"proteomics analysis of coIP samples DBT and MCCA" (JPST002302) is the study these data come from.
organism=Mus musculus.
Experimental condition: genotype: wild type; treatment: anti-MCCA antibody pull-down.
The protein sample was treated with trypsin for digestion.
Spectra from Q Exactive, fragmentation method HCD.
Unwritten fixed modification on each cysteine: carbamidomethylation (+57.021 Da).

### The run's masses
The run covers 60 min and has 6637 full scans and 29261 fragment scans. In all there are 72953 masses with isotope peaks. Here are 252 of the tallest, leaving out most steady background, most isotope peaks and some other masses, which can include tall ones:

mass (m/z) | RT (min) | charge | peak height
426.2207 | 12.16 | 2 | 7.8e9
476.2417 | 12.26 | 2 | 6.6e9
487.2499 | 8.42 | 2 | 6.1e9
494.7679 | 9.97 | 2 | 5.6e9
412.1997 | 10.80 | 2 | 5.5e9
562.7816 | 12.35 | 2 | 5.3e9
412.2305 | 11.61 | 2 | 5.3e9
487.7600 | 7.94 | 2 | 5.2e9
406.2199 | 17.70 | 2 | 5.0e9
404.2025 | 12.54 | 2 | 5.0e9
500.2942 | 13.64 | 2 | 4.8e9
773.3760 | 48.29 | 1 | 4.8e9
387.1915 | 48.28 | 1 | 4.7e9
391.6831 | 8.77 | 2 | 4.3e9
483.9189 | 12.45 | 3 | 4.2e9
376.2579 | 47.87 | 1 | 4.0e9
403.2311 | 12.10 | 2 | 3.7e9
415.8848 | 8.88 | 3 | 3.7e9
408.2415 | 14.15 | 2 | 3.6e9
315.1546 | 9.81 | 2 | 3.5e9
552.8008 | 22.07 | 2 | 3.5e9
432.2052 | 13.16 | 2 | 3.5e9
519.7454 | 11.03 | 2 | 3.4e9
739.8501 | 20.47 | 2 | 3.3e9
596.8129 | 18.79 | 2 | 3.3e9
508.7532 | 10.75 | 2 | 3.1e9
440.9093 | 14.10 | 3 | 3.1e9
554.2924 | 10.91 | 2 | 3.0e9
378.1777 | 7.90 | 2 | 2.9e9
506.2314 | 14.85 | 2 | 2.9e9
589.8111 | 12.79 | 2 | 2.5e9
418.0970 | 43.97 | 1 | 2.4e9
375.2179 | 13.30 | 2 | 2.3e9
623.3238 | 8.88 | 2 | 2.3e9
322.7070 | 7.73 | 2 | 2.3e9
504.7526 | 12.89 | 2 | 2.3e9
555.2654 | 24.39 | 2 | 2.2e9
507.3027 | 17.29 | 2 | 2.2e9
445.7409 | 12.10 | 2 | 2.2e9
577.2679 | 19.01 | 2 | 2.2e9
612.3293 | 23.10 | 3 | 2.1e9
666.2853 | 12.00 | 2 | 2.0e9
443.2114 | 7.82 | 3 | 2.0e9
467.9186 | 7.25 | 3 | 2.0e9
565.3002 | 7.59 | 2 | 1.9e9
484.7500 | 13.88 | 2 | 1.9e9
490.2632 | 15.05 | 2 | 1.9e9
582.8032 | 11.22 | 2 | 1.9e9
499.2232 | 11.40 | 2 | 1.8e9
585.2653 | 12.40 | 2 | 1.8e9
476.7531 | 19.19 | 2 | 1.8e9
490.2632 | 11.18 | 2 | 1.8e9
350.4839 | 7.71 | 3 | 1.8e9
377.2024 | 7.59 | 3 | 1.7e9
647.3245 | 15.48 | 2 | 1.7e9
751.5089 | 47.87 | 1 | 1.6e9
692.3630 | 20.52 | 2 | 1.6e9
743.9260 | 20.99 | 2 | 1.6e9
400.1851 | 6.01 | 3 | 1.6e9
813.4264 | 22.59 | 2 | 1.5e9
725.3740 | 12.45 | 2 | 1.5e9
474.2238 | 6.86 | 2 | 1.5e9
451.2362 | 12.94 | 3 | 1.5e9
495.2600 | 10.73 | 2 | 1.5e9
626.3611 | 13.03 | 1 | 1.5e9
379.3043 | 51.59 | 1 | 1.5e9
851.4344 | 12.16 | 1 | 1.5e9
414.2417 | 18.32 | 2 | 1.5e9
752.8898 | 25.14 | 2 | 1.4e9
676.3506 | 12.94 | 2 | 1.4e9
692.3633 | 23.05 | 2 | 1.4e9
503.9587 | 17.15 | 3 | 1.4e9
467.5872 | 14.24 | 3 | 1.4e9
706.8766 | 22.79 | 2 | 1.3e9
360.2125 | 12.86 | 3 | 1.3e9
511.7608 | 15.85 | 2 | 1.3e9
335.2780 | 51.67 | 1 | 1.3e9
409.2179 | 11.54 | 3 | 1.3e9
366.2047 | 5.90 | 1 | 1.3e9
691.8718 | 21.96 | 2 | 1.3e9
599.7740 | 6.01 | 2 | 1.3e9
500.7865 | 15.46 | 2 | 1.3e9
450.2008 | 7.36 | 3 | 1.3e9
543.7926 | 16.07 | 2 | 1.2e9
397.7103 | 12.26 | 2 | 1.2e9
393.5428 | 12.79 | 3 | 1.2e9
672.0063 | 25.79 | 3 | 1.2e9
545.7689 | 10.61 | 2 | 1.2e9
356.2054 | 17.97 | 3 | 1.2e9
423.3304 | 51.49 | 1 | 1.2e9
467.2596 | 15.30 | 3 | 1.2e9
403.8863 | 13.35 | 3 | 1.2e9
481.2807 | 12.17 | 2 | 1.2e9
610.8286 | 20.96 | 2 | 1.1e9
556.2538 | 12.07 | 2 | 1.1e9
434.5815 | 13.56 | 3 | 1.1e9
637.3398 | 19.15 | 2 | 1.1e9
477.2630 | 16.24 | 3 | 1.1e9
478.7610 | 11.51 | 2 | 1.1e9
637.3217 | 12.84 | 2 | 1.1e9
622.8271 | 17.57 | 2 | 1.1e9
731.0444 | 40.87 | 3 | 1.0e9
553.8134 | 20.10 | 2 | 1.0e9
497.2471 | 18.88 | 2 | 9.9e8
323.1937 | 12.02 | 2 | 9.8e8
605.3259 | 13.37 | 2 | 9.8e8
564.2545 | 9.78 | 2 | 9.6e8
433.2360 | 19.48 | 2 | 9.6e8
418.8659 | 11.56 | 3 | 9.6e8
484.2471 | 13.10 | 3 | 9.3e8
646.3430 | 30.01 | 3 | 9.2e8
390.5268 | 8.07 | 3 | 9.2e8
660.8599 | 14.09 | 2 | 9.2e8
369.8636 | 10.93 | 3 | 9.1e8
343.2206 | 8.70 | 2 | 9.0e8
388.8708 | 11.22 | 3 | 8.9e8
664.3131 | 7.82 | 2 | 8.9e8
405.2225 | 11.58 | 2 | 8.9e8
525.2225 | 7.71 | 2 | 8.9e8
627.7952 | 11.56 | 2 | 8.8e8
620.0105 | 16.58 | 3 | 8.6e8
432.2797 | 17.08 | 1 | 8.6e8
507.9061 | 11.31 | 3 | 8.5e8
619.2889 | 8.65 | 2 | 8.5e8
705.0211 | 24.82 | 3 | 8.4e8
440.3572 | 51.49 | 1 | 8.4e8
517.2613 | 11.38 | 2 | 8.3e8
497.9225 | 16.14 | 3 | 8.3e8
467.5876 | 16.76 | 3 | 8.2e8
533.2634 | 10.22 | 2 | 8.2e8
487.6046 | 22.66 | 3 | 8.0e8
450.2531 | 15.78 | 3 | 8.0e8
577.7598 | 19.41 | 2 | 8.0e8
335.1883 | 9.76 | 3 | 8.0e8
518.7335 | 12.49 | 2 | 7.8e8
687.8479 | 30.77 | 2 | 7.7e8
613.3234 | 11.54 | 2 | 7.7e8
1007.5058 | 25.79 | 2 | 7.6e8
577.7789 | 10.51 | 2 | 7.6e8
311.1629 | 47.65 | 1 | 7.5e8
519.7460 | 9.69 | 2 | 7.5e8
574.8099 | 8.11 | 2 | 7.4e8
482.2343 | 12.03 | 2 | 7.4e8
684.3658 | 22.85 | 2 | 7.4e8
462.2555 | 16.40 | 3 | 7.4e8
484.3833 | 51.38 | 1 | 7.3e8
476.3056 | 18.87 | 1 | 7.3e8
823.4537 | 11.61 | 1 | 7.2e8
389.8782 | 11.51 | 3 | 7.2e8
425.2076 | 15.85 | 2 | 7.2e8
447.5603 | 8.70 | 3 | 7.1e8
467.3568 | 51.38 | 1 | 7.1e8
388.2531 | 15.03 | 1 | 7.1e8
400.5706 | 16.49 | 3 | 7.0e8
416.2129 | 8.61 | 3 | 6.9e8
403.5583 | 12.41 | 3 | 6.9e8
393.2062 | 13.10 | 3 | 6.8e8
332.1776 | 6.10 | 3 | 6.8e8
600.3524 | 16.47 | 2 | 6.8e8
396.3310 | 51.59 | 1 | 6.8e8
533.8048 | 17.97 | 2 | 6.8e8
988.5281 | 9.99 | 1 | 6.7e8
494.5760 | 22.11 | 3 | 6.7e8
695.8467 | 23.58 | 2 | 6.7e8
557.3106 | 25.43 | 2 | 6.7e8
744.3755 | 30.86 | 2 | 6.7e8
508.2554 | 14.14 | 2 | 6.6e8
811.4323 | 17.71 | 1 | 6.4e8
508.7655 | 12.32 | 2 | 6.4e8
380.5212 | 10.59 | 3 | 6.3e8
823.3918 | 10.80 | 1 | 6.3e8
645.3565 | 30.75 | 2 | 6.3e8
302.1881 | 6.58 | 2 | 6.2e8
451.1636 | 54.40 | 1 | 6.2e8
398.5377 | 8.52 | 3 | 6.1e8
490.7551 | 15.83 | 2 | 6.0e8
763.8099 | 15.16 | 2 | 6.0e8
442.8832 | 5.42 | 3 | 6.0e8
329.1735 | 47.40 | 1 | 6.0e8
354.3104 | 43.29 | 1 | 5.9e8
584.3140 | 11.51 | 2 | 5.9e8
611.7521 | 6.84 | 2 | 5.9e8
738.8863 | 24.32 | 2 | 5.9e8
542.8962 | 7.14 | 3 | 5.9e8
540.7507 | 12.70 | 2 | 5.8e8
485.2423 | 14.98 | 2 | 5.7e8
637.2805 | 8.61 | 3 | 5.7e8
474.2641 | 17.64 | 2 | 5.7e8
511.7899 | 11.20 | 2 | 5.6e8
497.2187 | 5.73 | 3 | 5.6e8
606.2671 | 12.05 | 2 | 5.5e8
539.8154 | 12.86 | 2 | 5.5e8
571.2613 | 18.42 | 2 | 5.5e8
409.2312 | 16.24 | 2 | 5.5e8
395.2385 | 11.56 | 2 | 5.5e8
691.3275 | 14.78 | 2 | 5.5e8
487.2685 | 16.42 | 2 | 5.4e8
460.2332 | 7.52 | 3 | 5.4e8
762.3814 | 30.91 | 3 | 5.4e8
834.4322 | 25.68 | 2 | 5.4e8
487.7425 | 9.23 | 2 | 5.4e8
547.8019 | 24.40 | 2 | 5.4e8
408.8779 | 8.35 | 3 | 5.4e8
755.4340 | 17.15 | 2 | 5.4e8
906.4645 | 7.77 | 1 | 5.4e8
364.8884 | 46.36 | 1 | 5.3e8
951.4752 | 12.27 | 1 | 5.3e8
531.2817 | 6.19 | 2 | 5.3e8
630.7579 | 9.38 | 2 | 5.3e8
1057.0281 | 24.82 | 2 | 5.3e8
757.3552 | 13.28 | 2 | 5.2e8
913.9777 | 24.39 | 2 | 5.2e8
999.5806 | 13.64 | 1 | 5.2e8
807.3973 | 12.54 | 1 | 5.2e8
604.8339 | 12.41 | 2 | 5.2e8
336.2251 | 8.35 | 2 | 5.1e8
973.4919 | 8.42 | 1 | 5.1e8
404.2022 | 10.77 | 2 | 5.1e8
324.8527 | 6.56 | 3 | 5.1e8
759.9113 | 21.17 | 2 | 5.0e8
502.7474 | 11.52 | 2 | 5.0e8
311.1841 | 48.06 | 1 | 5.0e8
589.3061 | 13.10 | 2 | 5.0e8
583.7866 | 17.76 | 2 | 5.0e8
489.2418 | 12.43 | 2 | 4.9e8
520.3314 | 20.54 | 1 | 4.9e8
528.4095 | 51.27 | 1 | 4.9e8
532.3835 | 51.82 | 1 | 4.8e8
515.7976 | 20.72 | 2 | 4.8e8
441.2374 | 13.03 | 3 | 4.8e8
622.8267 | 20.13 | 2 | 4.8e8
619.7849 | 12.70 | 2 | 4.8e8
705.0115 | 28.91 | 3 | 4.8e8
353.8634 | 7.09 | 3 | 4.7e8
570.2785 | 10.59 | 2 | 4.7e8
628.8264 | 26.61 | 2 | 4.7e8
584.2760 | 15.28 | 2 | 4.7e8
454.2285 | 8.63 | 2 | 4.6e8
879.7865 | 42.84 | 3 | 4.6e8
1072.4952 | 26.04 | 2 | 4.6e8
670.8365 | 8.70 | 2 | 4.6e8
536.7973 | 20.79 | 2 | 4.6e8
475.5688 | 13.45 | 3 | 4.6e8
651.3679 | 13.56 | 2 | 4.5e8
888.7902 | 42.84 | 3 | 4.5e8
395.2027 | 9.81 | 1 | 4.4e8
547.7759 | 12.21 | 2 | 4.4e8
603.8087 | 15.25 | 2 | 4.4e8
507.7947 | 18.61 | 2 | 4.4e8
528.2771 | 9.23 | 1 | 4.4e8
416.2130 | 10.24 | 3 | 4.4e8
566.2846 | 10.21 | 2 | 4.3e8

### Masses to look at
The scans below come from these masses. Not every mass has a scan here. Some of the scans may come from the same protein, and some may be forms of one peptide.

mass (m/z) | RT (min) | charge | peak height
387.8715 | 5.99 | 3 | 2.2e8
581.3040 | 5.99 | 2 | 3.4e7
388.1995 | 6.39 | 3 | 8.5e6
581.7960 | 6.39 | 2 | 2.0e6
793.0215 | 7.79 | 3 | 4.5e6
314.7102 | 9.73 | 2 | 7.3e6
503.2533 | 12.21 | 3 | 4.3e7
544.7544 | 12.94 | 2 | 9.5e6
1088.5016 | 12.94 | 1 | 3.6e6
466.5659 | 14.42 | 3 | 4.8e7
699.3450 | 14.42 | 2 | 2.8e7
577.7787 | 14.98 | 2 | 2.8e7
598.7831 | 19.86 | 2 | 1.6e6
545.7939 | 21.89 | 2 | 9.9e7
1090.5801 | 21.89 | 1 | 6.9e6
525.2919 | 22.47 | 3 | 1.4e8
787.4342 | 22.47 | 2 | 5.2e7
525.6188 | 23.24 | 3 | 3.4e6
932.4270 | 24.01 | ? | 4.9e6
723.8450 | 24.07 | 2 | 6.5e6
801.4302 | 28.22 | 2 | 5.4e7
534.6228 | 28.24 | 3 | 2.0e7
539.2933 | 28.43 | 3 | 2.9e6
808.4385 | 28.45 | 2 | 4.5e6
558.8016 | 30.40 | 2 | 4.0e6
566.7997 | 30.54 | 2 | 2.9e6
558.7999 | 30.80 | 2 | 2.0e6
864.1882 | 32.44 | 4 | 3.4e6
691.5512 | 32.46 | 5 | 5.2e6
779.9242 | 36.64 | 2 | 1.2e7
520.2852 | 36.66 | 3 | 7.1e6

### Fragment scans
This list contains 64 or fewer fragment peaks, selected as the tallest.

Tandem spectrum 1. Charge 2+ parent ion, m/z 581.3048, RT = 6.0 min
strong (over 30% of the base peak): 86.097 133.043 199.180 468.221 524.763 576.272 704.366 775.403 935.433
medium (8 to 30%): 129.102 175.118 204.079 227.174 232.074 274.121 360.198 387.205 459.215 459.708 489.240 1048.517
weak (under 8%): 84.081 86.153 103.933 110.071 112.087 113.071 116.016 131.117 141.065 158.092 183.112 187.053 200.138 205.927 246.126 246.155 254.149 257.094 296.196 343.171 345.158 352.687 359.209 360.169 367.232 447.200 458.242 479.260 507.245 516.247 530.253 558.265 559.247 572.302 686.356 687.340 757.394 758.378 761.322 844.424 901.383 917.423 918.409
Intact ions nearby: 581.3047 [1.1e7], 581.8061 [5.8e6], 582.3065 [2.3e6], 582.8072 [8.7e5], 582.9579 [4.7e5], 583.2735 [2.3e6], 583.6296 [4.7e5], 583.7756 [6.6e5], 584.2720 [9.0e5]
Matched peaks: y1 +R = 175.118 | y2 +A = 246.155 | y3 +N = 360.198 | y4 +E = 489.240 | y5 +S = 576.272 | y6 +K = 704.366 | y6++ = 352.687 | y7 +A = 775.403 | y8 +C = 935.433 | y8++ = 468.221 | y9 +L = 1048.517 | y9++ = 524.763 | b2 +IL = 227.174 | b3 +C = 387.205 | b4 +A = 458.242 | y1-NH3 = 158.092 | y3-NH3 = 343.171 | y5-H2O = 558.265 | y5-NH3 = 559.247 | y6-H2O = 686.356 | y6-NH3 = 687.340 | y7-H2O = 757.394 | y7-NH3 = 758.378 | y8-H2O = 917.423 | y8-NH3 = 918.409 | y8-H2O++ = 459.215 | y8-NH3++ = 459.708 | y9-NH3++ = 516.247 | a2 = 199.180 | a3 = 359.209 | precursor-H2O++ = 572.302 | internal-AK = 200.138 | internal-CA-CO = 204.079 | internal-CA = 232.074 | internal-LC-CO = 246.126 | internal-LC = 274.121 | internal-LCA = 345.158 | internal-CAK = 360.169 | internal-CAKS = 447.200 | imm K-NH3 = 84.081 | imm L/I = 86.097 | imm R-NH3 = 112.087 | imm C(cam) = 133.043
ID: ILCAKSENAR
ID confidence: very high

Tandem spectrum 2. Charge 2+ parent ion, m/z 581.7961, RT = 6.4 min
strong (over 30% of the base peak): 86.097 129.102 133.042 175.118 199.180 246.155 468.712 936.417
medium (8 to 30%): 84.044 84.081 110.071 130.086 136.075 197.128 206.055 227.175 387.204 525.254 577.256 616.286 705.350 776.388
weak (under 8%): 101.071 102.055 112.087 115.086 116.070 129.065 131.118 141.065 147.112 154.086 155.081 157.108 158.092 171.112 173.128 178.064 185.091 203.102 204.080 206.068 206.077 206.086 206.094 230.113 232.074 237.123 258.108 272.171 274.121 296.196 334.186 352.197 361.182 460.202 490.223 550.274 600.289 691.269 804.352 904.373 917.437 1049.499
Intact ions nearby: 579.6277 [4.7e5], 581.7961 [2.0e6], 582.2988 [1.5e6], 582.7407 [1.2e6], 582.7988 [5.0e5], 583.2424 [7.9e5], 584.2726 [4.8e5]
Against scan 1, this peptide measures about 0.98 Da heavier. The peaks in common include that scan's b2, b3, y1 and y2. Shifted by that mass: that scan's y3 to 361.182, y4 to 490.223, y5 to 577.256, y6 to 705.350, y7 to 776.388.
Matched peaks: y1 +R = 175.118 | y2 +A = 246.155 | y3 +N(+0.98) = 361.182 | y4 +E = 490.223 | y5 +S = 577.256 | y6 +K = 705.350 | y7 +A = 776.388 | y8 +C = 936.417 | y8++ = 468.712 | y9 +L = 1049.499 | y9++ = 525.254 | b2 +IL = 227.175 | b3 +C = 387.204 | b8 = 917.437 | y1-H2O = 157.108 | y1-NH3 = 158.092 | y8-NH3++ = 460.202 | a2 = 199.180 | internal-CA-CO = 204.080 | internal-CA = 232.074 | internal-LC = 274.121 | imm E-H2O = 84.044 | imm K-NH3 = 84.081 | imm L/I = 86.097 | imm E = 102.055 | imm R-NH3 = 112.087 | imm C(cam) = 133.042
ID: ILCAKSEN(+0.98)AR
ID confidence: very high

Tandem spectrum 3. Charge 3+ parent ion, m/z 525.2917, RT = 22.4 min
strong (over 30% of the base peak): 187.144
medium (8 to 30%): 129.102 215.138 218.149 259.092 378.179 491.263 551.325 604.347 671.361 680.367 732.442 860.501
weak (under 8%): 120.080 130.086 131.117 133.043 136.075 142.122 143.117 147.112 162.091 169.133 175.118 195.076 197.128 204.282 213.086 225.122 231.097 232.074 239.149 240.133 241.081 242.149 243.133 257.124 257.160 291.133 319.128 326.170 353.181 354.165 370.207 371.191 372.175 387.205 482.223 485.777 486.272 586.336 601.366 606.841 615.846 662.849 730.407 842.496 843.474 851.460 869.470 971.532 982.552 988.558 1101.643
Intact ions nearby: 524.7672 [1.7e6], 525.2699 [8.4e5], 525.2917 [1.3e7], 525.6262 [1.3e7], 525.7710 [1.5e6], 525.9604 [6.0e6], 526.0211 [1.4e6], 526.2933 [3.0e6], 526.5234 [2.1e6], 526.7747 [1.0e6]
Matched peaks: y1 +K = 147.112 | y2 +A = 218.149 | y3 +C = 378.179 | y4 +L = 491.263 | y5 +I = 604.347 | y6 +K = 732.442 | y7 +Q = 860.501 | y8 +Q = 988.558 | y9 +L = 1101.643 | y9++ = 551.325 | y10++ +E = 615.846 | y11++ +E = 680.367 | b2 +TI = 215.138 | y1-H2O = 129.102 | y1-NH3 = 130.086 | y7-NH3 = 843.474 | y8-NH3 = 971.532 | y8-NH3++ = 486.272 | y10-H2O++ = 606.841 | y11-H2O++ = 671.361 | b2-H2O = 197.128 | b3-H2O = 326.170 | a2 = 187.144 | internal-IE-H2O = 225.122 | internal-EE-CO = 231.097 | internal-CA = 232.074 | internal-EE-H2O = 241.081 | internal-LQ = 242.149 | internal-IE = 243.133 | internal-QQ = 257.124 | internal-QK = 257.160 | internal-EE = 259.092 | internal-ELQ-H2O = 353.181 | internal-IEE-H2O = 354.165 | internal-LQQ = 370.207 | internal-ELQ = 371.191 | internal-IEE = 372.175 | internal-ILC = 387.205 | imm C(cam) = 133.043
ID: TIEELQQKILCAK
ID confidence: very high

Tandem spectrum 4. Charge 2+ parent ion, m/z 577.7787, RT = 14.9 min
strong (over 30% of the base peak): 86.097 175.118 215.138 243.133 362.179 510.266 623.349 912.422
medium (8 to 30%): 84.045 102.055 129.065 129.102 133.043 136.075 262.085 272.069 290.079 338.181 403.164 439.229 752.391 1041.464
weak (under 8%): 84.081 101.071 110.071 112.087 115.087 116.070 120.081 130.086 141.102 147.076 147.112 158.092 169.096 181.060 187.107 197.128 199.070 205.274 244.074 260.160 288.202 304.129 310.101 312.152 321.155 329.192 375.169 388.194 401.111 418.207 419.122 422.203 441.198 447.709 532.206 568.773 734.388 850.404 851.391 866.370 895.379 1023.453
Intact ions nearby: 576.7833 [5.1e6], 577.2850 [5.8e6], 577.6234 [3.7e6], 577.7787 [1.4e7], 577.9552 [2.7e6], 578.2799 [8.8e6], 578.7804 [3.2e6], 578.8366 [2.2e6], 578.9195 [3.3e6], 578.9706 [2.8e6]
Matched peaks: y1 +R = 175.118 | y2 +Y = 338.181 | y3 +T = 439.229 | y4 +A = 510.266 | y5 +I = 623.349 | y6 +E = 752.391 | y7 +C = 912.422 | y8 +E = 1041.464 | b2 +LE = 243.133 | b3 +C = 403.164 | b4 +E = 532.206 | y1-NH3 = 158.092 | y2-NH3 = 321.155 | y3-NH3 = 422.203 | y6-H2O = 734.388 | y7-H2O++ = 447.709 | y8-H2O = 1023.453 | a2 = 215.138 | a3 = 375.169 | precursor-H2O++ = 568.773 | internal-EC-CO = 262.085 | internal-EC-H2O = 272.069 | internal-EC = 290.079 | internal-ECE-H2O = 401.111 | internal-ECE = 419.122 | imm E-H2O = 84.045 | imm L/I = 86.097 | imm E = 102.055 | imm R-NH3 = 112.087 | imm C(cam) = 133.043 | imm Y = 136.075
ID: LECEIATYR
ID confidence: very high
Protein: Keratin, type I cytoskeletal 39 (Krt39, Q6IFX4) (or a close relative), a common contaminant

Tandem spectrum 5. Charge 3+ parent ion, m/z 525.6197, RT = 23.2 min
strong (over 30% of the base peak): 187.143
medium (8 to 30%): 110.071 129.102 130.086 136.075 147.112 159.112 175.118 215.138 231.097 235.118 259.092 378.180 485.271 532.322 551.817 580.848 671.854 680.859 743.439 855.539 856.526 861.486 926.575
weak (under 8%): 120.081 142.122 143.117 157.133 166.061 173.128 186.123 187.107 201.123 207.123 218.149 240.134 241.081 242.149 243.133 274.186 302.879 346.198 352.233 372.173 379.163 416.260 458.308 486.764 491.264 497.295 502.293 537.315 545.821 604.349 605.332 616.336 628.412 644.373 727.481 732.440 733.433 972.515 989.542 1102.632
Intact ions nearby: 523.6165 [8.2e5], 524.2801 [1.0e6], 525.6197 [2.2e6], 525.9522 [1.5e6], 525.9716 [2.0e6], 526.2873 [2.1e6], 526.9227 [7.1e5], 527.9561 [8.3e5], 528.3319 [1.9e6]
Against scan 3, this peptide measures about 0.98 Da heavier. Recurring here: that scan's b2, y1, y2, y3, y4, y5 and y6. Moved by the same mass, divided by the ion's charge: that scan's y7 to 861.486, y8 to 989.542, y9 to 1102.632, y9++ to 551.817, y10++ to 616.336.
Matched peaks: y1 +K = 147.112 | y2 +A = 218.149 | y3 +C = 378.180 | y4 +L = 491.264 | y5 +I = 604.349 | y6 +K = 732.440 | y7 +Q(+0.98) = 861.486 | y8 +Q = 989.542 | y9 +L = 1102.632 | y9++ = 551.817 | y10++ +E = 616.336 | y11++ +E = 680.859 | b2 +TI = 215.138 | y1-H2O = 129.102 | y1-NH3 = 130.086 | y2-NH3 = 201.123 | y8-NH3 = 972.515 | y8-NH3++ = 486.764 | y11-H2O++ = 671.854 | a2 = 187.143 | internal-IEE = 372.173
ID: TIEELQQ(+0.98)KILCAK
ID confidence: high

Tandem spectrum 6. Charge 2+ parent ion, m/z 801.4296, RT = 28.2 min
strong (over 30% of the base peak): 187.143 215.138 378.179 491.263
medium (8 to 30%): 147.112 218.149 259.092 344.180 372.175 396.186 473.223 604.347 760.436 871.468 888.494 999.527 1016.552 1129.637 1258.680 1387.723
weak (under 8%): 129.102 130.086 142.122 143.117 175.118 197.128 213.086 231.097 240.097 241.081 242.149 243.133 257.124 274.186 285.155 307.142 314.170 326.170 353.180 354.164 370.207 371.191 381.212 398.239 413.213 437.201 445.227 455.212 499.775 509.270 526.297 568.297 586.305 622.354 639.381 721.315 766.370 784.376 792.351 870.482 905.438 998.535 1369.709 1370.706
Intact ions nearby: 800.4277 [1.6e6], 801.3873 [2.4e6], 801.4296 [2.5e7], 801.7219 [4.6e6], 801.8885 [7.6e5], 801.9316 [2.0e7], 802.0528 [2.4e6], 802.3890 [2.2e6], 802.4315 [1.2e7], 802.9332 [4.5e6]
Compared with scan 3, the neutral mass is about 27.99 Da heavier. Shared peaks include scan 3's b2, y1, y2, y3, y4 and y5. Moved by the same mass: scan 3's y6 to 760.436, y7 to 888.494, y8 to 1016.552, y9 to 1129.637.
Matched peaks: y1 +K = 147.112 | y2 +A = 218.149 | y3 +C = 378.179 | y4 +L = 491.263 | y5 +I = 604.347 | y6 +K(+27.99) = 760.436 | y7 +Q = 888.494 | y8 +Q = 1016.552 | y9 +L = 1129.637 | y10 +E = 1258.680 | y11 +E = 1387.723 | b2 +TI = 215.138 | b3 +E = 344.180 | b4 +E = 473.223 | b5 +L = 586.305 | y1-H2O = 129.102 | y1-NH3 = 130.086 | y7-NH3 = 871.468 | y8-NH3 = 999.527 | y11-H2O = 1369.709 | b2-H2O = 197.128 | b3-H2O = 326.170 | b4-H2O = 455.212 | b5-H2O = 568.297 | a2 = 187.143 | a4 = 445.227 | internal-EE-CO = 231.097 | internal-EE-H2O = 241.081 | internal-LQ = 242.149 | internal-IE = 243.133 | internal-QQ = 257.124 | internal-EE = 259.092 | internal-QK(+27.99) = 285.155 | internal-ELQ-H2O = 353.180 | internal-IEE-H2O = 354.164 | internal-LQQ = 370.207 | internal-ELQ = 371.191 | internal-IEE = 372.175 | internal-QK(+27.99)I = 398.239 | internal-QQK(+27.99) = 413.213 | internal-LQQK(+27.99) = 526.297 | y11-H2O 13C = 1370.706
ID: TIEELQQK(+27.99)ILCAK
ID confidence: high

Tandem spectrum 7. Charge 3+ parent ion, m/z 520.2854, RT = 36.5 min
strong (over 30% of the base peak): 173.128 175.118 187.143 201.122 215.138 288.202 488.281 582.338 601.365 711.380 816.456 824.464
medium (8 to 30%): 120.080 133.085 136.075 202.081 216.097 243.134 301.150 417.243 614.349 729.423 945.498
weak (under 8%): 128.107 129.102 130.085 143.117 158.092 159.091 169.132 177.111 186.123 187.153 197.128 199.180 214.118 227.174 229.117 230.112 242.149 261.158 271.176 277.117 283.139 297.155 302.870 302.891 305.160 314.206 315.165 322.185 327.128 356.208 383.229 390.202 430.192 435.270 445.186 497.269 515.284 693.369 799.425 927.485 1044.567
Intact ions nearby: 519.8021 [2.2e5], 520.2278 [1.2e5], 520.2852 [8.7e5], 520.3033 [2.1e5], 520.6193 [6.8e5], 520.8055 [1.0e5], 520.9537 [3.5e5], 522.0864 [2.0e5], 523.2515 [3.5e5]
Matched peaks: y1 +R = 175.118 | y2 +I = 288.202 | y3 +E = 417.243 | y4 +A = 488.281 | y5 +L = 601.365 | y6 +Q = 729.423 | y7 +S = 816.456 | y8 +E = 945.498 | y9 +V = 1044.567 | b2 +SL = 201.122 | b3 +I = 314.206 | b5 +SN = 515.284 | b6 +V = 614.349 | y1-NH3 = 158.092 | y2-NH3 = 271.176 | y6-H2O++ = 356.208 | y7-NH3 = 799.425 | y8-H2O = 927.485 | b4-H2O = 383.229 | b5-H2O = 497.269 | a2 = 173.128 | internal-NV-CO = 186.123 | internal-LI-CO = 199.180 | internal-SN = 202.081 | internal-NV = 214.118 | internal-EI-CO = 215.138 | internal-SQ = 216.097 | internal-LI = 227.174 | internal-VE = 229.117 | internal-QL = 242.149 | internal-EI = 243.134 | internal-SNV-H2O = 283.139 | internal-ISN-H2O = 297.155 | internal-SNV = 301.150 | internal-ISN = 315.165 | internal-SNVE = 430.192
ID: SLISNVESQLAEIR
ID confidence: very high

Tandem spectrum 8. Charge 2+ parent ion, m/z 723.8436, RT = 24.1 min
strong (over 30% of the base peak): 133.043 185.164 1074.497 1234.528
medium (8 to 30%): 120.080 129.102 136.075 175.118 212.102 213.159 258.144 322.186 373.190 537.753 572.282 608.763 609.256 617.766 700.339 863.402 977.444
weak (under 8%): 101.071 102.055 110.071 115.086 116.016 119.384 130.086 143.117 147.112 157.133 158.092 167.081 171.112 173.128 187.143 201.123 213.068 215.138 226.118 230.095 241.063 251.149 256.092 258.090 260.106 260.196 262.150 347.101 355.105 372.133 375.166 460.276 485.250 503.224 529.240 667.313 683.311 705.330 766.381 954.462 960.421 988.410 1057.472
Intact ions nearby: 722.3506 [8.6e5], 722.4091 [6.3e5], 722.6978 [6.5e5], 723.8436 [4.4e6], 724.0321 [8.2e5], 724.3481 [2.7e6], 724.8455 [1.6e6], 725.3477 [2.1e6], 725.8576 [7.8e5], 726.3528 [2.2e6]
Matched peaks: y1 +R = 175.118 | y2 +F = 322.186 | y3 +Y = 485.250 | y4 +S = 572.282 | y5 +Q = 700.339 | y6 +Y = 863.402 | y7 +N = 977.444 | y8 +P = 1074.497 | y8++ = 537.753 | y9 +C = 1234.528 | y9++ = 617.766 | b2 +LV = 213.159 | b3 +C = 373.190 | y1-NH3 = 158.092 | y5-NH3 = 683.311 | y7-NH3 = 960.421 | y8-NH3 = 1057.472 | y8-NH3++ = 529.240 | y9-H2O++ = 608.763 | y9-NH3++ = 609.256 | a2 = 185.164 | internal-PN = 212.102 | internal-CP-CO = 230.095 | internal-CP = 258.090 | internal-VC = 260.106 | internal-CPN = 372.133 | internal-PNY = 375.166 | internal-PNYQ = 503.224 | imm Q = 101.071 | imm F = 120.080 | imm C(cam) = 133.043 | imm Y = 136.075
ID: LVCPNYQSYFR
ID confidence: very high

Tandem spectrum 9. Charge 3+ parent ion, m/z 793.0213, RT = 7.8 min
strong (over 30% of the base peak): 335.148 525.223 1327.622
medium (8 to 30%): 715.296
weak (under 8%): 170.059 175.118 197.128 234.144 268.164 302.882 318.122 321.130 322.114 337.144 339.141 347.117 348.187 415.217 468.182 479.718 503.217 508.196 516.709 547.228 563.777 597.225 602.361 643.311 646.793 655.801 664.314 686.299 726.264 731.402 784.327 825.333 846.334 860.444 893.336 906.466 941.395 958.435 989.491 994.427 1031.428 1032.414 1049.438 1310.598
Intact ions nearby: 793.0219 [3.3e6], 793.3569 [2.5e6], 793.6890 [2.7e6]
Matched peaks: none
ID: no peptide assigned

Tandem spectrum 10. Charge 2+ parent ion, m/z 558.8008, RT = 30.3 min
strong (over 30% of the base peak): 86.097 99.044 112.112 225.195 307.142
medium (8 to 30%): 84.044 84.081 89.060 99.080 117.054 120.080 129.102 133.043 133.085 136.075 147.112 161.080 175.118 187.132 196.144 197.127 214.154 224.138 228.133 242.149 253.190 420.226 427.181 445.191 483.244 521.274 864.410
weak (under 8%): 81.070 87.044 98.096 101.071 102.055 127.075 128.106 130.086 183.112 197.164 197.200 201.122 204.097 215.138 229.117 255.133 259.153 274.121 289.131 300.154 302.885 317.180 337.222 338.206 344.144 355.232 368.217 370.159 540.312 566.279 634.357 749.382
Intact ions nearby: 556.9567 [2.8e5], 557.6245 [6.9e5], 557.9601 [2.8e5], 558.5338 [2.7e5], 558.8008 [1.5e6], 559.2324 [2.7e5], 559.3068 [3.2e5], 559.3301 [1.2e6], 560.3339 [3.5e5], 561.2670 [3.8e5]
Matched peaks: y1 +K = 147.112 | y2 +C = 307.142 | y3 +L = 420.226 | y4 +T = 521.274 | y5 +L = 634.357 | y6 +D = 749.382 | y7 +D = 864.410 | b2 +(+26.02)-IL = 253.190 | b3 +D = 368.217 | b4 +D = 483.244 | y1-H2O = 129.102 | y1-NH3 = 130.086 | y2-H2O = 289.131 | a1 = 112.112 | a2 = 225.195 | internal-LT-H2O = 197.127 | internal-LD-CO = 201.122 | internal-LT = 215.138 | internal-LD = 229.117 | internal-LC = 274.121 | internal-LDD = 344.144 | internal-DDLT = 445.191 | imm K-NH3 = 84.081 | imm L/I = 86.097 | imm C(cam) = 133.043
ID: (+26.02)-ILDDLTLCK
ID confidence: high

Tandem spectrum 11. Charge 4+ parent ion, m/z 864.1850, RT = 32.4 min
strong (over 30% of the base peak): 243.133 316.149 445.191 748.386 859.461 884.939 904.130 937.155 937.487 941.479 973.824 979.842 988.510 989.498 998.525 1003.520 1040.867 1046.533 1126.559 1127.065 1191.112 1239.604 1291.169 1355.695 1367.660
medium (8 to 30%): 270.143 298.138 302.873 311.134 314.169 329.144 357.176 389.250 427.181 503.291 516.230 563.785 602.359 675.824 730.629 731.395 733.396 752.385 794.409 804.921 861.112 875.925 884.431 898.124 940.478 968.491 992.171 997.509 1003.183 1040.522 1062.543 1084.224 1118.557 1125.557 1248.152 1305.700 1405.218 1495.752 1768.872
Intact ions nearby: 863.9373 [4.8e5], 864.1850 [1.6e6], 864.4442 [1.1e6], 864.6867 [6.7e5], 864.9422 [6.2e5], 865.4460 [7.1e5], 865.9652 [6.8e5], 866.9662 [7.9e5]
Matched peaks: y3 +TLR = 389.250 | y4 +N = 503.291 | y5 +V = 602.359 | y6 +E = 731.395 | y7 +Q = 859.461 | y8 +E = 988.510 | y9 +H = 1125.557 | y10 +N = 1239.604 | y11 +Q = 1367.660 | y12 +K = 1495.752 | y12++ = 748.386 | y13++ +L = 804.921 | y14 +C = 1768.872 | y14++ = 884.939 | y15++ +L = 941.479 | y17++ +EL = 1062.543 | y18++ +E = 1127.065 | y19++ +K = 1191.112 | y19+++ = 794.409 | y21++ +SL = 1291.169 | y21+++ = 861.112 | y22++ +E = 1355.695 | y22+++ = 904.130 | y23++ +V = 1405.218 | y23+++ = 937.155 | y24+++ +Q = 979.842 | y25+++ +A = 1003.520 | y26+++ +E = 1046.533 | y27+++ +L = 1084.224 | b3 +SDL = 316.149 | b4 +E = 445.191 | b5 +A = 516.230 | y11-NH3++ = 675.824 | y14-H2O++ = 875.925 | y16-NH3++ = 989.498 | y18-NH3++ = 1118.557 | b3-H2O = 298.138 | b4-H2O = 427.181 | internal-LE = 243.133 | internal-EAQ-H2O = 311.134 | internal-LEA = 314.169 | internal-EAQ = 329.144 | internal-QVE = 357.176 | y23+++ 13C = 937.487 | y9 13C = 1126.559
ID: SDLEAQVESLKEELLCLKQNHEQEVNTLR isolated at M+1
ID confidence: high
Alternatives: SDLEAQ(+0.98)VESLKEELLCLKQNHEQEVNTLR [very low]
Deamidation and a 13C precursor both add about 1 Da.
Protein: Keratin, type I cuticular Ha3-I (Krt33a, Q8K0Y2) (or a close relative), a common contaminant

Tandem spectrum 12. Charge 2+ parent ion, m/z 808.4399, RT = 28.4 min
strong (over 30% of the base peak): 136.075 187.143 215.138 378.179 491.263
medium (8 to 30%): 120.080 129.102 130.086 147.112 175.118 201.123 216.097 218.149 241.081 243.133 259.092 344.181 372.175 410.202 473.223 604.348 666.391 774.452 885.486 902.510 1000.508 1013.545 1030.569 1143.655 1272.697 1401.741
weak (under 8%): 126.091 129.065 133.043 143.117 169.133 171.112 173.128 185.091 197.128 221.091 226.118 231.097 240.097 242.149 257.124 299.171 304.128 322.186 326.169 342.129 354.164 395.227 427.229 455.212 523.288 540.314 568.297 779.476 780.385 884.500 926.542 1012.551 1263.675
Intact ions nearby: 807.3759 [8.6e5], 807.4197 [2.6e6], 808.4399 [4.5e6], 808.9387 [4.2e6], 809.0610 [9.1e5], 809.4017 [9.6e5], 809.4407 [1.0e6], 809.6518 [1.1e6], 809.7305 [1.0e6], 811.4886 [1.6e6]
Relative to scan 3, the neutral mass is about 42.01 Da heavier. Shared peaks include scan 3's b2, y1, y2, y3, y4 and y5. Shifted by that mass: that scan's y6 to 774.452, y7 to 902.510, y8 to 1030.569, y9 to 1143.655.
Matched peaks: y1 +K = 147.112 | y2 +A = 218.149 | y3 +C = 378.179 | y4 +L = 491.263 | y5 +I = 604.348 | y6 +K(+42.01) = 774.452 | y7 +Q = 902.510 | y8 +Q = 1030.569 | y9 +L = 1143.655 | y10 +E = 1272.697 | y11 +E = 1401.741 | b2 +TI = 215.138 | b3 +E = 344.181 | b4 +E = 473.223 | y1-H2O = 129.102 | y1-NH3 = 130.086 | y2-NH3 = 201.123 | y7-NH3 = 885.486 | y8-NH3 = 1013.545 | b2-H2O = 197.128 | b3-H2O = 326.169 | b4-H2O = 455.212 | b5-H2O = 568.297 | a2 = 187.143 | internal-EE-CO = 231.097 | internal-EE-H2O = 241.081 | internal-LQ = 242.149 | internal-IE = 243.133 | internal-QQ = 257.124 | internal-EE = 259.092 | internal-QK(+42.01) = 299.171 | internal-IEE-H2O = 354.164 | internal-IEE = 372.175 | internal-QQK(+42.01) = 427.229 | internal-LQQK(+42.01) = 540.314 | imm K(ac)-NH3 = 126.091 | imm C(cam) = 133.043 | imm K(ac) = 143.117
ID: TIEELQQK(+42.01)ILCAK
ID confidence: high

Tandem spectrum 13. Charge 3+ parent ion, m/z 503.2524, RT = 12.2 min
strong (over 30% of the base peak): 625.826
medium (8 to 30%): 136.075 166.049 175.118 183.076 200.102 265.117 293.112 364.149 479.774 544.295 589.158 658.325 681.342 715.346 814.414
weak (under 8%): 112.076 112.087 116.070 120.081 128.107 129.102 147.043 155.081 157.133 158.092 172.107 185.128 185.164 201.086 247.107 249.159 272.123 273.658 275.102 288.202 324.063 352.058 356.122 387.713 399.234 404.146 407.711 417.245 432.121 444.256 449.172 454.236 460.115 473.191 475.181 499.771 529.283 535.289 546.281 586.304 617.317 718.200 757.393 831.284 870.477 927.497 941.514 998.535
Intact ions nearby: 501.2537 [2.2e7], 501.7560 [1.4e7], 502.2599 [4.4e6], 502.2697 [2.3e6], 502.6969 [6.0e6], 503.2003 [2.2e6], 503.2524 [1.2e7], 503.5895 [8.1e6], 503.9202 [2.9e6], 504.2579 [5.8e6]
Matched peaks: y1 +R = 175.118 | y6++ = 387.713 | y7++ +I = 444.256 | y8++ +A = 479.774 | y9++ +E = 544.295 | y10++ +Y = 625.826 | y1-NH3 = 158.092 | y6-NH3 = 757.393 | y7-NH3 = 870.477 | y8-NH3 = 941.514 | y9-H2O++ = 535.289 | y10-NH3++ = 617.317 | y11-NH3++ = 681.342 | b3-NH3 = 404.146 | internal-AI-CO = 157.133 | internal-EA-H2O = 183.076 | internal-AI = 185.128 | internal-EA = 201.086 | internal-YE-CO = 265.117 | internal-YE-H2O = 275.102 | internal-YE = 293.112 | internal-YEA = 364.149 | imm R-NH3 = 112.087 | imm Y = 136.075
ID: EQYEAIAEKN(+0.98)RR
ID confidence: low
Alternatives: EQYEALAEKN(+0.98)RR [low]
These differ only by I and L, which have the same mass.
Protein: Keratin, type I cytoskeletal 15 (Krt15, Q61414) (or a close relative), a common contaminant

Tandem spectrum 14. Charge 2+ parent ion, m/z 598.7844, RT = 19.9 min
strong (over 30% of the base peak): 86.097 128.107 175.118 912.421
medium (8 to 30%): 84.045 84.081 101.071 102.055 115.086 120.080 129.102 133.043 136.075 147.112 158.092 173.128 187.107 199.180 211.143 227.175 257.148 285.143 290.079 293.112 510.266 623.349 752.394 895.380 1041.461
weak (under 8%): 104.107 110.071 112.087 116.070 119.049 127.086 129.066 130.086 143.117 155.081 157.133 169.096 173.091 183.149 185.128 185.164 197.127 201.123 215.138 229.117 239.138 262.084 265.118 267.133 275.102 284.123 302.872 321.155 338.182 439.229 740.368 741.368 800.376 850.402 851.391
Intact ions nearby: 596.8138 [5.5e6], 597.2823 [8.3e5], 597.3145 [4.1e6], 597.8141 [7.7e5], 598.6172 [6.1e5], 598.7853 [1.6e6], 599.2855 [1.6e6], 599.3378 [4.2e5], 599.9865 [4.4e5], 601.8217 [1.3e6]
Compared with scan 4, the neutral mass is about 42.01 Da heavier. Shared peaks include that scan's y1, y2, y3, y4, y5, y6, y7 and y8. Moved by the same mass: scan 4's b2 to 285.143.
Matched peaks: y1 +R = 175.118 | y2 +Y = 338.182 | y3 +T = 439.229 | y4 +A = 510.266 | y5 +I = 623.349 | y6 +E = 752.394 | y7 +C = 912.421 | y8 +E = 1041.461 | b2 +(+42.01)-LE = 285.143 | y1-NH3 = 158.092 | y2-NH3 = 321.155 | b2-H2O = 267.133 | a1 = 128.107 | a2 = 257.148 | internal-AT-H2O = 155.081 | internal-IA-CO = 157.133 | internal-AT = 173.091 | internal-IA = 185.128 | internal-EC-CO = 262.084 | internal-TY = 265.118 | internal-EC = 290.079 | imm E-H2O = 84.045 | imm L/I = 86.097 | imm E = 102.055 | imm R-NH3 = 112.087 | imm C(cam) = 133.043 | imm Y = 136.075
ID: (+42.01)-LECEIATYR
ID confidence: high
Protein: Keratin, type I cytoskeletal 39 (Krt39, Q6IFX4) (or a close relative), a common contaminant

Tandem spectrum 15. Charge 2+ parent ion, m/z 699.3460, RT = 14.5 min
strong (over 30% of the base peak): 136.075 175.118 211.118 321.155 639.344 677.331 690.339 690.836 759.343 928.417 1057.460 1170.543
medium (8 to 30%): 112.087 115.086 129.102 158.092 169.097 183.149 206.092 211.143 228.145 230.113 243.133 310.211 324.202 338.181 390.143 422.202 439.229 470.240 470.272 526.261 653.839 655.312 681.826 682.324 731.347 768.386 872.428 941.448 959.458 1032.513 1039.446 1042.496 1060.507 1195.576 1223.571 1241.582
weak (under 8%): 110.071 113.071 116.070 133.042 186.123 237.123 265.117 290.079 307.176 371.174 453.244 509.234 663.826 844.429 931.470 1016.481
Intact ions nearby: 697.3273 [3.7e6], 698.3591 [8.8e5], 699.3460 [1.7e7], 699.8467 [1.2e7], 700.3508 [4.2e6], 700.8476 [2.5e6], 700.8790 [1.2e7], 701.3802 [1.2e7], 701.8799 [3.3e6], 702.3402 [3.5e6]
Matched peaks: y1 +R = 175.118 | y2 +Y = 338.181 | y3 +T = 439.229 | y4 +S = 526.261 | y5 +I = 639.344 | y6 +E = 768.386 | y7 +C = 928.417 | y8 +E = 1057.460 | y9 +L = 1170.543 | y10++ +R = 663.826 | b2 +AR = 228.145 | b4 +LE = 470.272 | b6 +CE = 759.343 | b7 +I = 872.428 | b8 +S = 959.458 | b9 +T = 1060.507 | b10 +Y = 1223.571 | y1-NH3 = 158.092 | y2-NH3 = 321.155 | y3-NH3 = 422.202 | y4-NH3 = 509.234 | y8-H2O = 1039.446 | y10-NH3++ = 655.312 | b2-NH3 = 211.118 | b3-NH3 = 324.202 | b4-NH3 = 453.244 | b6-H2O++ = 371.174 | b8-H2O = 941.448 | b9-H2O = 1042.496 | a6 = 731.347 | a7 = 844.429 | a8 = 931.470 | a9 = 1032.513 | a10 = 1195.576 | precursor-H2O++ = 690.339 | precursor-NH3++ = 690.836 | internal-TY-CO = 237.123 | internal-LE = 243.133 | internal-TY = 265.117 | internal-EC = 290.079 | imm R-NH3 = 112.087 | imm C(cam) = 133.042 | imm Y = 136.075
ID: ARLECEISTYR
ID confidence: very high

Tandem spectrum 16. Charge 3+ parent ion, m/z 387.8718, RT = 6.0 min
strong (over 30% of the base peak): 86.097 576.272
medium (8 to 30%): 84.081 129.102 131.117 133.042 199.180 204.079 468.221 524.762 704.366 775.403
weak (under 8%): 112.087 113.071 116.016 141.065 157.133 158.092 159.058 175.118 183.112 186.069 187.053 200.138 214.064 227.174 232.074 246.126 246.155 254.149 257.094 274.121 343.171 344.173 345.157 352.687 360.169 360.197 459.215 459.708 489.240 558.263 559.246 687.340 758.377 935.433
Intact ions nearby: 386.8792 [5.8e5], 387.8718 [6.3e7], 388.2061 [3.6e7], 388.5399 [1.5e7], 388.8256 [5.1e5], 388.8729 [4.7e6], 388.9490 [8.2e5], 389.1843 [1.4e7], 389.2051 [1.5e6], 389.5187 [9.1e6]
The same neutral mass as scan 1, in a different charge state and at about the same time. Recurring here: scan 1's y4, y5, y6, y6++, y7, y8, y8++ and y9++.
Matched peaks: y1 +R = 175.118 | y2 +A = 246.155 | y3 +N = 360.197 | y4 +E = 489.240 | y5 +S = 576.272 | y6 +K = 704.366 | y6++ = 352.687 | y7 +A = 775.403 | y8 +C = 935.433 | y8++ = 468.221 | y9++ +L = 524.762 | b2 +IL = 227.174 | y1-NH3 = 158.092 | y3-NH3 = 343.171 | y5-H2O = 558.263 | y5-NH3 = 559.246 | y6-NH3 = 687.340 | y6-NH3++ = 344.173 | y7-NH3 = 758.377 | y8-H2O++ = 459.215 | y8-NH3++ = 459.708 | a2 = 199.180 | internal-AK = 200.138 | internal-CA-CO = 204.079 | internal-CA = 232.074 | internal-LC-CO = 246.126 | internal-LC = 274.121 | internal-LCA = 345.157 | internal-CAK = 360.169 | imm K-NH3 = 84.081 | imm L/I = 86.097 | imm R-NH3 = 112.087 | imm C(cam) = 133.042
ID: ILCAKSENAR
ID confidence: very high

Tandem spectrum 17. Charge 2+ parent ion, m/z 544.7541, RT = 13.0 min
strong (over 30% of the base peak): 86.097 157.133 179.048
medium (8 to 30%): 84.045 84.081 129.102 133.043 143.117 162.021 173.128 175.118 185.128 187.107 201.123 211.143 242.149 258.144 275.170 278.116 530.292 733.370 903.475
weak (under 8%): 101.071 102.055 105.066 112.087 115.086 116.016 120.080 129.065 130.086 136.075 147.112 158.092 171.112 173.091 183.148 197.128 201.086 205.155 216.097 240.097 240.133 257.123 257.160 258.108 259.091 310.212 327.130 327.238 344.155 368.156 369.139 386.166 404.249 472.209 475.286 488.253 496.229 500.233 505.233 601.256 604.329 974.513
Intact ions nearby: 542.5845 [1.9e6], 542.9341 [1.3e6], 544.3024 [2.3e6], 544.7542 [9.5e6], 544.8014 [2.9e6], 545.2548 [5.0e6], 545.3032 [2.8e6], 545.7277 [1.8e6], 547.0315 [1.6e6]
Matched peaks: y1 +C = 179.048 | y2 +V = 278.116 | y4 +PL = 488.253 | b2 +SQ = 216.097 | b3 +Q = 344.155 | b4 +Q = 472.209 | b5 +E = 601.256 | b3-NH3 = 327.130 | internal-PLV = 310.212 | internal-QQE-H2O = 368.156 | internal-QQE = 386.166 | imm E-H2O = 84.045 | imm L/I = 86.097 | imm Q = 101.071 | imm E = 102.055 | imm C(cam) = 133.043
ID: SQQQEPLVC
ID confidence: very high

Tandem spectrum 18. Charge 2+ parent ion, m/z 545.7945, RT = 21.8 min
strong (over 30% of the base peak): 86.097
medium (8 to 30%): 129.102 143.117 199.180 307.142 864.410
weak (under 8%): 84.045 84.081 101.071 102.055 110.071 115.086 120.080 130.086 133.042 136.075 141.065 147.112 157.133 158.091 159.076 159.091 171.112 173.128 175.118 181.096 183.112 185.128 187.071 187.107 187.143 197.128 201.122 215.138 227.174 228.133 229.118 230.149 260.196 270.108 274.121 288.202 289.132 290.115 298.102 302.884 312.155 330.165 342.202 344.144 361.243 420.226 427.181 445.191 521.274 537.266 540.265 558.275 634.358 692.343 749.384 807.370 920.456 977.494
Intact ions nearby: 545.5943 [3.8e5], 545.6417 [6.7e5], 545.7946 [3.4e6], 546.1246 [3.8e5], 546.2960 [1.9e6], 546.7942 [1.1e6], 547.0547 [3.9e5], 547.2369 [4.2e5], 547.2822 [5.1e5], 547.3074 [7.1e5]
Compared with scan 10, the neutral mass is about 26.01 Da lighter. Recurring here: that scan's y1, y2, y3, y4, y5, y6 and y7. Moved by the same mass: that scan's b2 to 227.174, b3 to 342.202.
Matched peaks: y1 +K = 147.112 | y2 +C = 307.142 | y3 +L = 420.226 | y4 +T = 521.274 | y5 +L = 634.358 | y6 +D = 749.384 | y7 +D = 864.410 | y8 +L = 977.494 | b2 +IL = 227.174 | b3 +D = 342.202 | y1-H2O = 129.102 | y1-NH3 = 130.086 | y2-H2O = 289.132 | y2-NH3 = 290.115 | a2 = 199.180 | internal-LT-CO = 187.143 | internal-LT-H2O = 197.128 | internal-LD-CO = 201.122 | internal-LT = 215.138 | internal-LD = 229.118 | internal-LC = 274.121 | internal-DLT-H2O = 312.155 | internal-DLT = 330.165 | internal-LDD = 344.144 | internal-DDLT = 445.191 | imm K-NH3 = 84.081 | imm L/I = 86.097 | imm C(cam) = 133.042
ID: ILDDLTLCK
ID confidence: very high

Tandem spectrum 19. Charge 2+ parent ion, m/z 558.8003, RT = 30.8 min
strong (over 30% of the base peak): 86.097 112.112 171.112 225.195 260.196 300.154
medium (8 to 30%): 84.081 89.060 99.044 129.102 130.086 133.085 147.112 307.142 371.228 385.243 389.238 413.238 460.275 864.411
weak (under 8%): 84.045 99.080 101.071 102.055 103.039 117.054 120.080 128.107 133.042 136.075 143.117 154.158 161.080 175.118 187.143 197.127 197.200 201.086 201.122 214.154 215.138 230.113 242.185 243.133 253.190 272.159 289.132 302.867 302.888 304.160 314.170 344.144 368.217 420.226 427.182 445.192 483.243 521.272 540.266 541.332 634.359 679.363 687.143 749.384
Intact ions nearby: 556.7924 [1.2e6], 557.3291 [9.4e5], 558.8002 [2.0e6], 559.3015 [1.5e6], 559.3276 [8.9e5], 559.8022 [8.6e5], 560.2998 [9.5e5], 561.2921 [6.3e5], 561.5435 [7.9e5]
The same precursor as scan 10 and at about the same time. Recurring here: that scan's b4, y1, y2, y3, y4, y5, y6 and y7.
Matched peaks: y1 +K = 147.112 | y2 +C = 307.142 | y3 +L = 420.226 | y4 +T = 521.272 | y5 +L = 634.359 | y6 +D = 749.384 | y7 +D = 864.411 | b2 +(+26.02)-IL = 253.190 | b3 +D = 368.217 | b4 +D = 483.243 | y1-H2O = 129.102 | y1-NH3 = 130.086 | y2-H2O = 289.132 | b6-H2O = 679.363 | a1 = 112.112 | a2 = 225.195 | internal-LDD = 344.144 | internal-DDLT = 445.192 | imm K-NH3 = 84.081 | imm L/I = 86.097 | imm C(cam) = 133.042
ID: (+26.02)-ILDDLTLCK
ID confidence: high

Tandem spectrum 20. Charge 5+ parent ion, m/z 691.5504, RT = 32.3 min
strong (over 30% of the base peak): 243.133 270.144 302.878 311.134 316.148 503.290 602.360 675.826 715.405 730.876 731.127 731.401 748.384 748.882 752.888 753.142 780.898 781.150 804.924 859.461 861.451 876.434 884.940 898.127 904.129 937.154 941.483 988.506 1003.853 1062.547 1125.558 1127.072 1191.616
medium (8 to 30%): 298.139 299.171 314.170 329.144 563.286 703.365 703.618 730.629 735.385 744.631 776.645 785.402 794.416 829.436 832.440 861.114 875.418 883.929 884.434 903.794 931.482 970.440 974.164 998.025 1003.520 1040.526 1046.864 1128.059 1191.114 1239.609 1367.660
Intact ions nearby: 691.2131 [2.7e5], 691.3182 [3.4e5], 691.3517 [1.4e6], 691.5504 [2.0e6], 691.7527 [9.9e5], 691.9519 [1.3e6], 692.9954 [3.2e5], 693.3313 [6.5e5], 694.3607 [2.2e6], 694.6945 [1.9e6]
Matched peaks: y4 = 503.290 | y5 +V = 602.360 | y6 +E = 731.401 | y7 +Q = 859.461 | y8 +E = 988.506 | y9 +H = 1125.558 | y9++ = 563.286 | y10 +N = 1239.609 | y11 +Q = 1367.660 | y12++ +K = 748.384 | y13++ +L = 804.924 | y14++ +C = 884.940 | y15++ +L = 941.483 | y16++ +L = 998.025 | y17++ +E = 1062.547 | y18++ +E = 1127.072 | y19++ +K = 1191.114 | y19+++ = 794.416 | y21+++ +SL = 861.114 | y22+++ +E = 904.129 | y23+++ +V = 937.154 | y25+++ +AQ = 1003.520 | b3 +SDL = 316.148 | y11-NH3++ = 675.826 | y14-NH3++ = 876.434 | b3-H2O = 298.139 | internal-LE = 243.133 | internal-AQV = 299.171 | internal-EAQ-H2O = 311.134 | internal-LEA = 314.170 | internal-EAQ = 329.144 | y12++ 13C = 748.882 | y21+++ 13C = 861.451 | y25+++ 13C = 1003.853 | y19++ 13C = 1191.616
ID: SDLEAQVESLKEELLCLKQNHEQEVNTLR isolated at M+1
ID confidence: high
Alternatives: SDLEAQ(+0.98)VESLKEELLCLKQNHEQEVNTLR [very low]
Deamidation and a 13C precursor both add about 1 Da.
Protein: Keratin, type I cuticular Ha3-I (Krt33a, Q8K0Y2) (or a close relative), a common contaminant

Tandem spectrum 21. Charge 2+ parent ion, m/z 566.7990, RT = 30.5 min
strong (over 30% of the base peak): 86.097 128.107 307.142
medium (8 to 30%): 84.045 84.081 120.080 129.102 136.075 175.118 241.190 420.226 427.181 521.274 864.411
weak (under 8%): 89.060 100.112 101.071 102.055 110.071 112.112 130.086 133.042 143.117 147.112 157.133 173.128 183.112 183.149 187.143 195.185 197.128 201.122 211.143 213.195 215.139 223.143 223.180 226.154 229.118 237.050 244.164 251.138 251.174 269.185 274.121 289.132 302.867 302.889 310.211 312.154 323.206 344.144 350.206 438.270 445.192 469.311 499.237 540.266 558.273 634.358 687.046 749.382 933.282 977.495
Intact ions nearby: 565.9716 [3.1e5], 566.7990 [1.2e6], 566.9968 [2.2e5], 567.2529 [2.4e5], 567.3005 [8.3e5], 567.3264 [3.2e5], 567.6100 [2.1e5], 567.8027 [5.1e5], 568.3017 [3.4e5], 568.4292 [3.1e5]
Relative to scan 18, this peptide measures about 42.01 Da heavier. Recurring here: scan 18's y1, y2, y3, y4, y5, y6, y7 and y8. Shifted by that mass: scan 18's b2 to 269.185.
Matched peaks: y1 +K = 147.112 | y2 +C = 307.142 | y3 +L = 420.226 | y4 +T = 521.274 | y5 +L = 634.358 | y6 +D = 749.382 | y7 +D = 864.411 | y8 +L = 977.495 | b2 +(+42.01)-IL = 269.185 | b4 +DD = 499.237 | y1-H2O = 129.102 | y1-NH3 = 130.086 | y2-H2O = 289.132 | b2-H2O = 251.174 | a1 = 128.107 | a2 = 241.190 | internal-LT-CO = 187.143 | internal-LT-H2O = 197.128 | internal-LD-CO = 201.122 | internal-LT = 215.139 | internal-LD = 229.118 | internal-LC = 274.121 | internal-LDD = 344.144 | internal-DDLT = 445.192 | imm K-NH3 = 84.081 | imm L/I = 86.097 | imm C(cam) = 133.042
ID: (+42.01)-ILDDLTLCK
ID confidence: high

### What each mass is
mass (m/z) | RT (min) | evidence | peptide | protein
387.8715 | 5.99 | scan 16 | ILCAKSENAR | -
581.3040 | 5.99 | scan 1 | ILCAKSENAR | -
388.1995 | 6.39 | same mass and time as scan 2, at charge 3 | ILCAKSEN(+0.98)AR | -
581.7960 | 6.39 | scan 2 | ILCAKSEN(+0.98)AR | -
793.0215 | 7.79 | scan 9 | not assigned | -
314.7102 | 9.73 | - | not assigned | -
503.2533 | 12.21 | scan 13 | EQYEAIAEKN(+0.98)RR (I or L uncertain) | Krt15 (or a close relative), a contaminant
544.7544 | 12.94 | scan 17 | SQQQEPLVC | -
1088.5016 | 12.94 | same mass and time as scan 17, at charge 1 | SQQQEPLVC | -
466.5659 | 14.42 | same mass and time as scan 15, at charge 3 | ARLECEISTYR | -
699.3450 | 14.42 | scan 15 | ARLECEISTYR | -
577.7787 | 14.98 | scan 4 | LECEIATYR | Krt39 (or a close relative), a contaminant
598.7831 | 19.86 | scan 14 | (+42.01)-LECEIATYR | Krt39 (or a close relative), a contaminant
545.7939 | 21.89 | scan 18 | ILDDLTLCK | -
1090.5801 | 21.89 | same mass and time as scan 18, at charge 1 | ILDDLTLCK | -
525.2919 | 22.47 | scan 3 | TIEELQQKILCAK | -
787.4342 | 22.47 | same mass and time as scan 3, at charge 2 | TIEELQQKILCAK | -
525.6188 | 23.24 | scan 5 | TIEELQQ(+0.98)KILCAK | -
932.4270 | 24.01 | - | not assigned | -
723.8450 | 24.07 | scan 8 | LVCPNYQSYFR | -
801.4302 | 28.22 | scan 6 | TIEELQQK(+27.99)ILCAK | -
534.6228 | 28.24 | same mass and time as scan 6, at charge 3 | TIEELQQK(+27.99)ILCAK | -
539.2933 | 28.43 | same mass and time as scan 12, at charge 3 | TIEELQQK(+42.01)ILCAK | -
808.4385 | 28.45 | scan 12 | TIEELQQK(+42.01)ILCAK | -
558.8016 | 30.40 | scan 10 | (+26.02)-ILDDLTLCK | -
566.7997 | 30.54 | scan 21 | (+42.01)-ILDDLTLCK | -
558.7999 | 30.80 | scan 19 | (+26.02)-ILDDLTLCK | -
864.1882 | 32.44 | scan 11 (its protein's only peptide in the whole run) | SDLEAQVESLKEELLCLKQNHEQEVNTLR isolated at M+1 | Krt33a (or a close relative), a contaminant (rests on one peptide)
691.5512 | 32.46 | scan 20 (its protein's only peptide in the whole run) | SDLEAQVESLKEELLCLKQNHEQEVNTLR isolated at M+1 | Krt33a (or a close relative), a contaminant (rests on one peptide)
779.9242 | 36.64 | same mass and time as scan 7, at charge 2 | SLISNVESQLAEIR | -
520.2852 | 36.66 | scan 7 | SLISNVESQLAEIR | -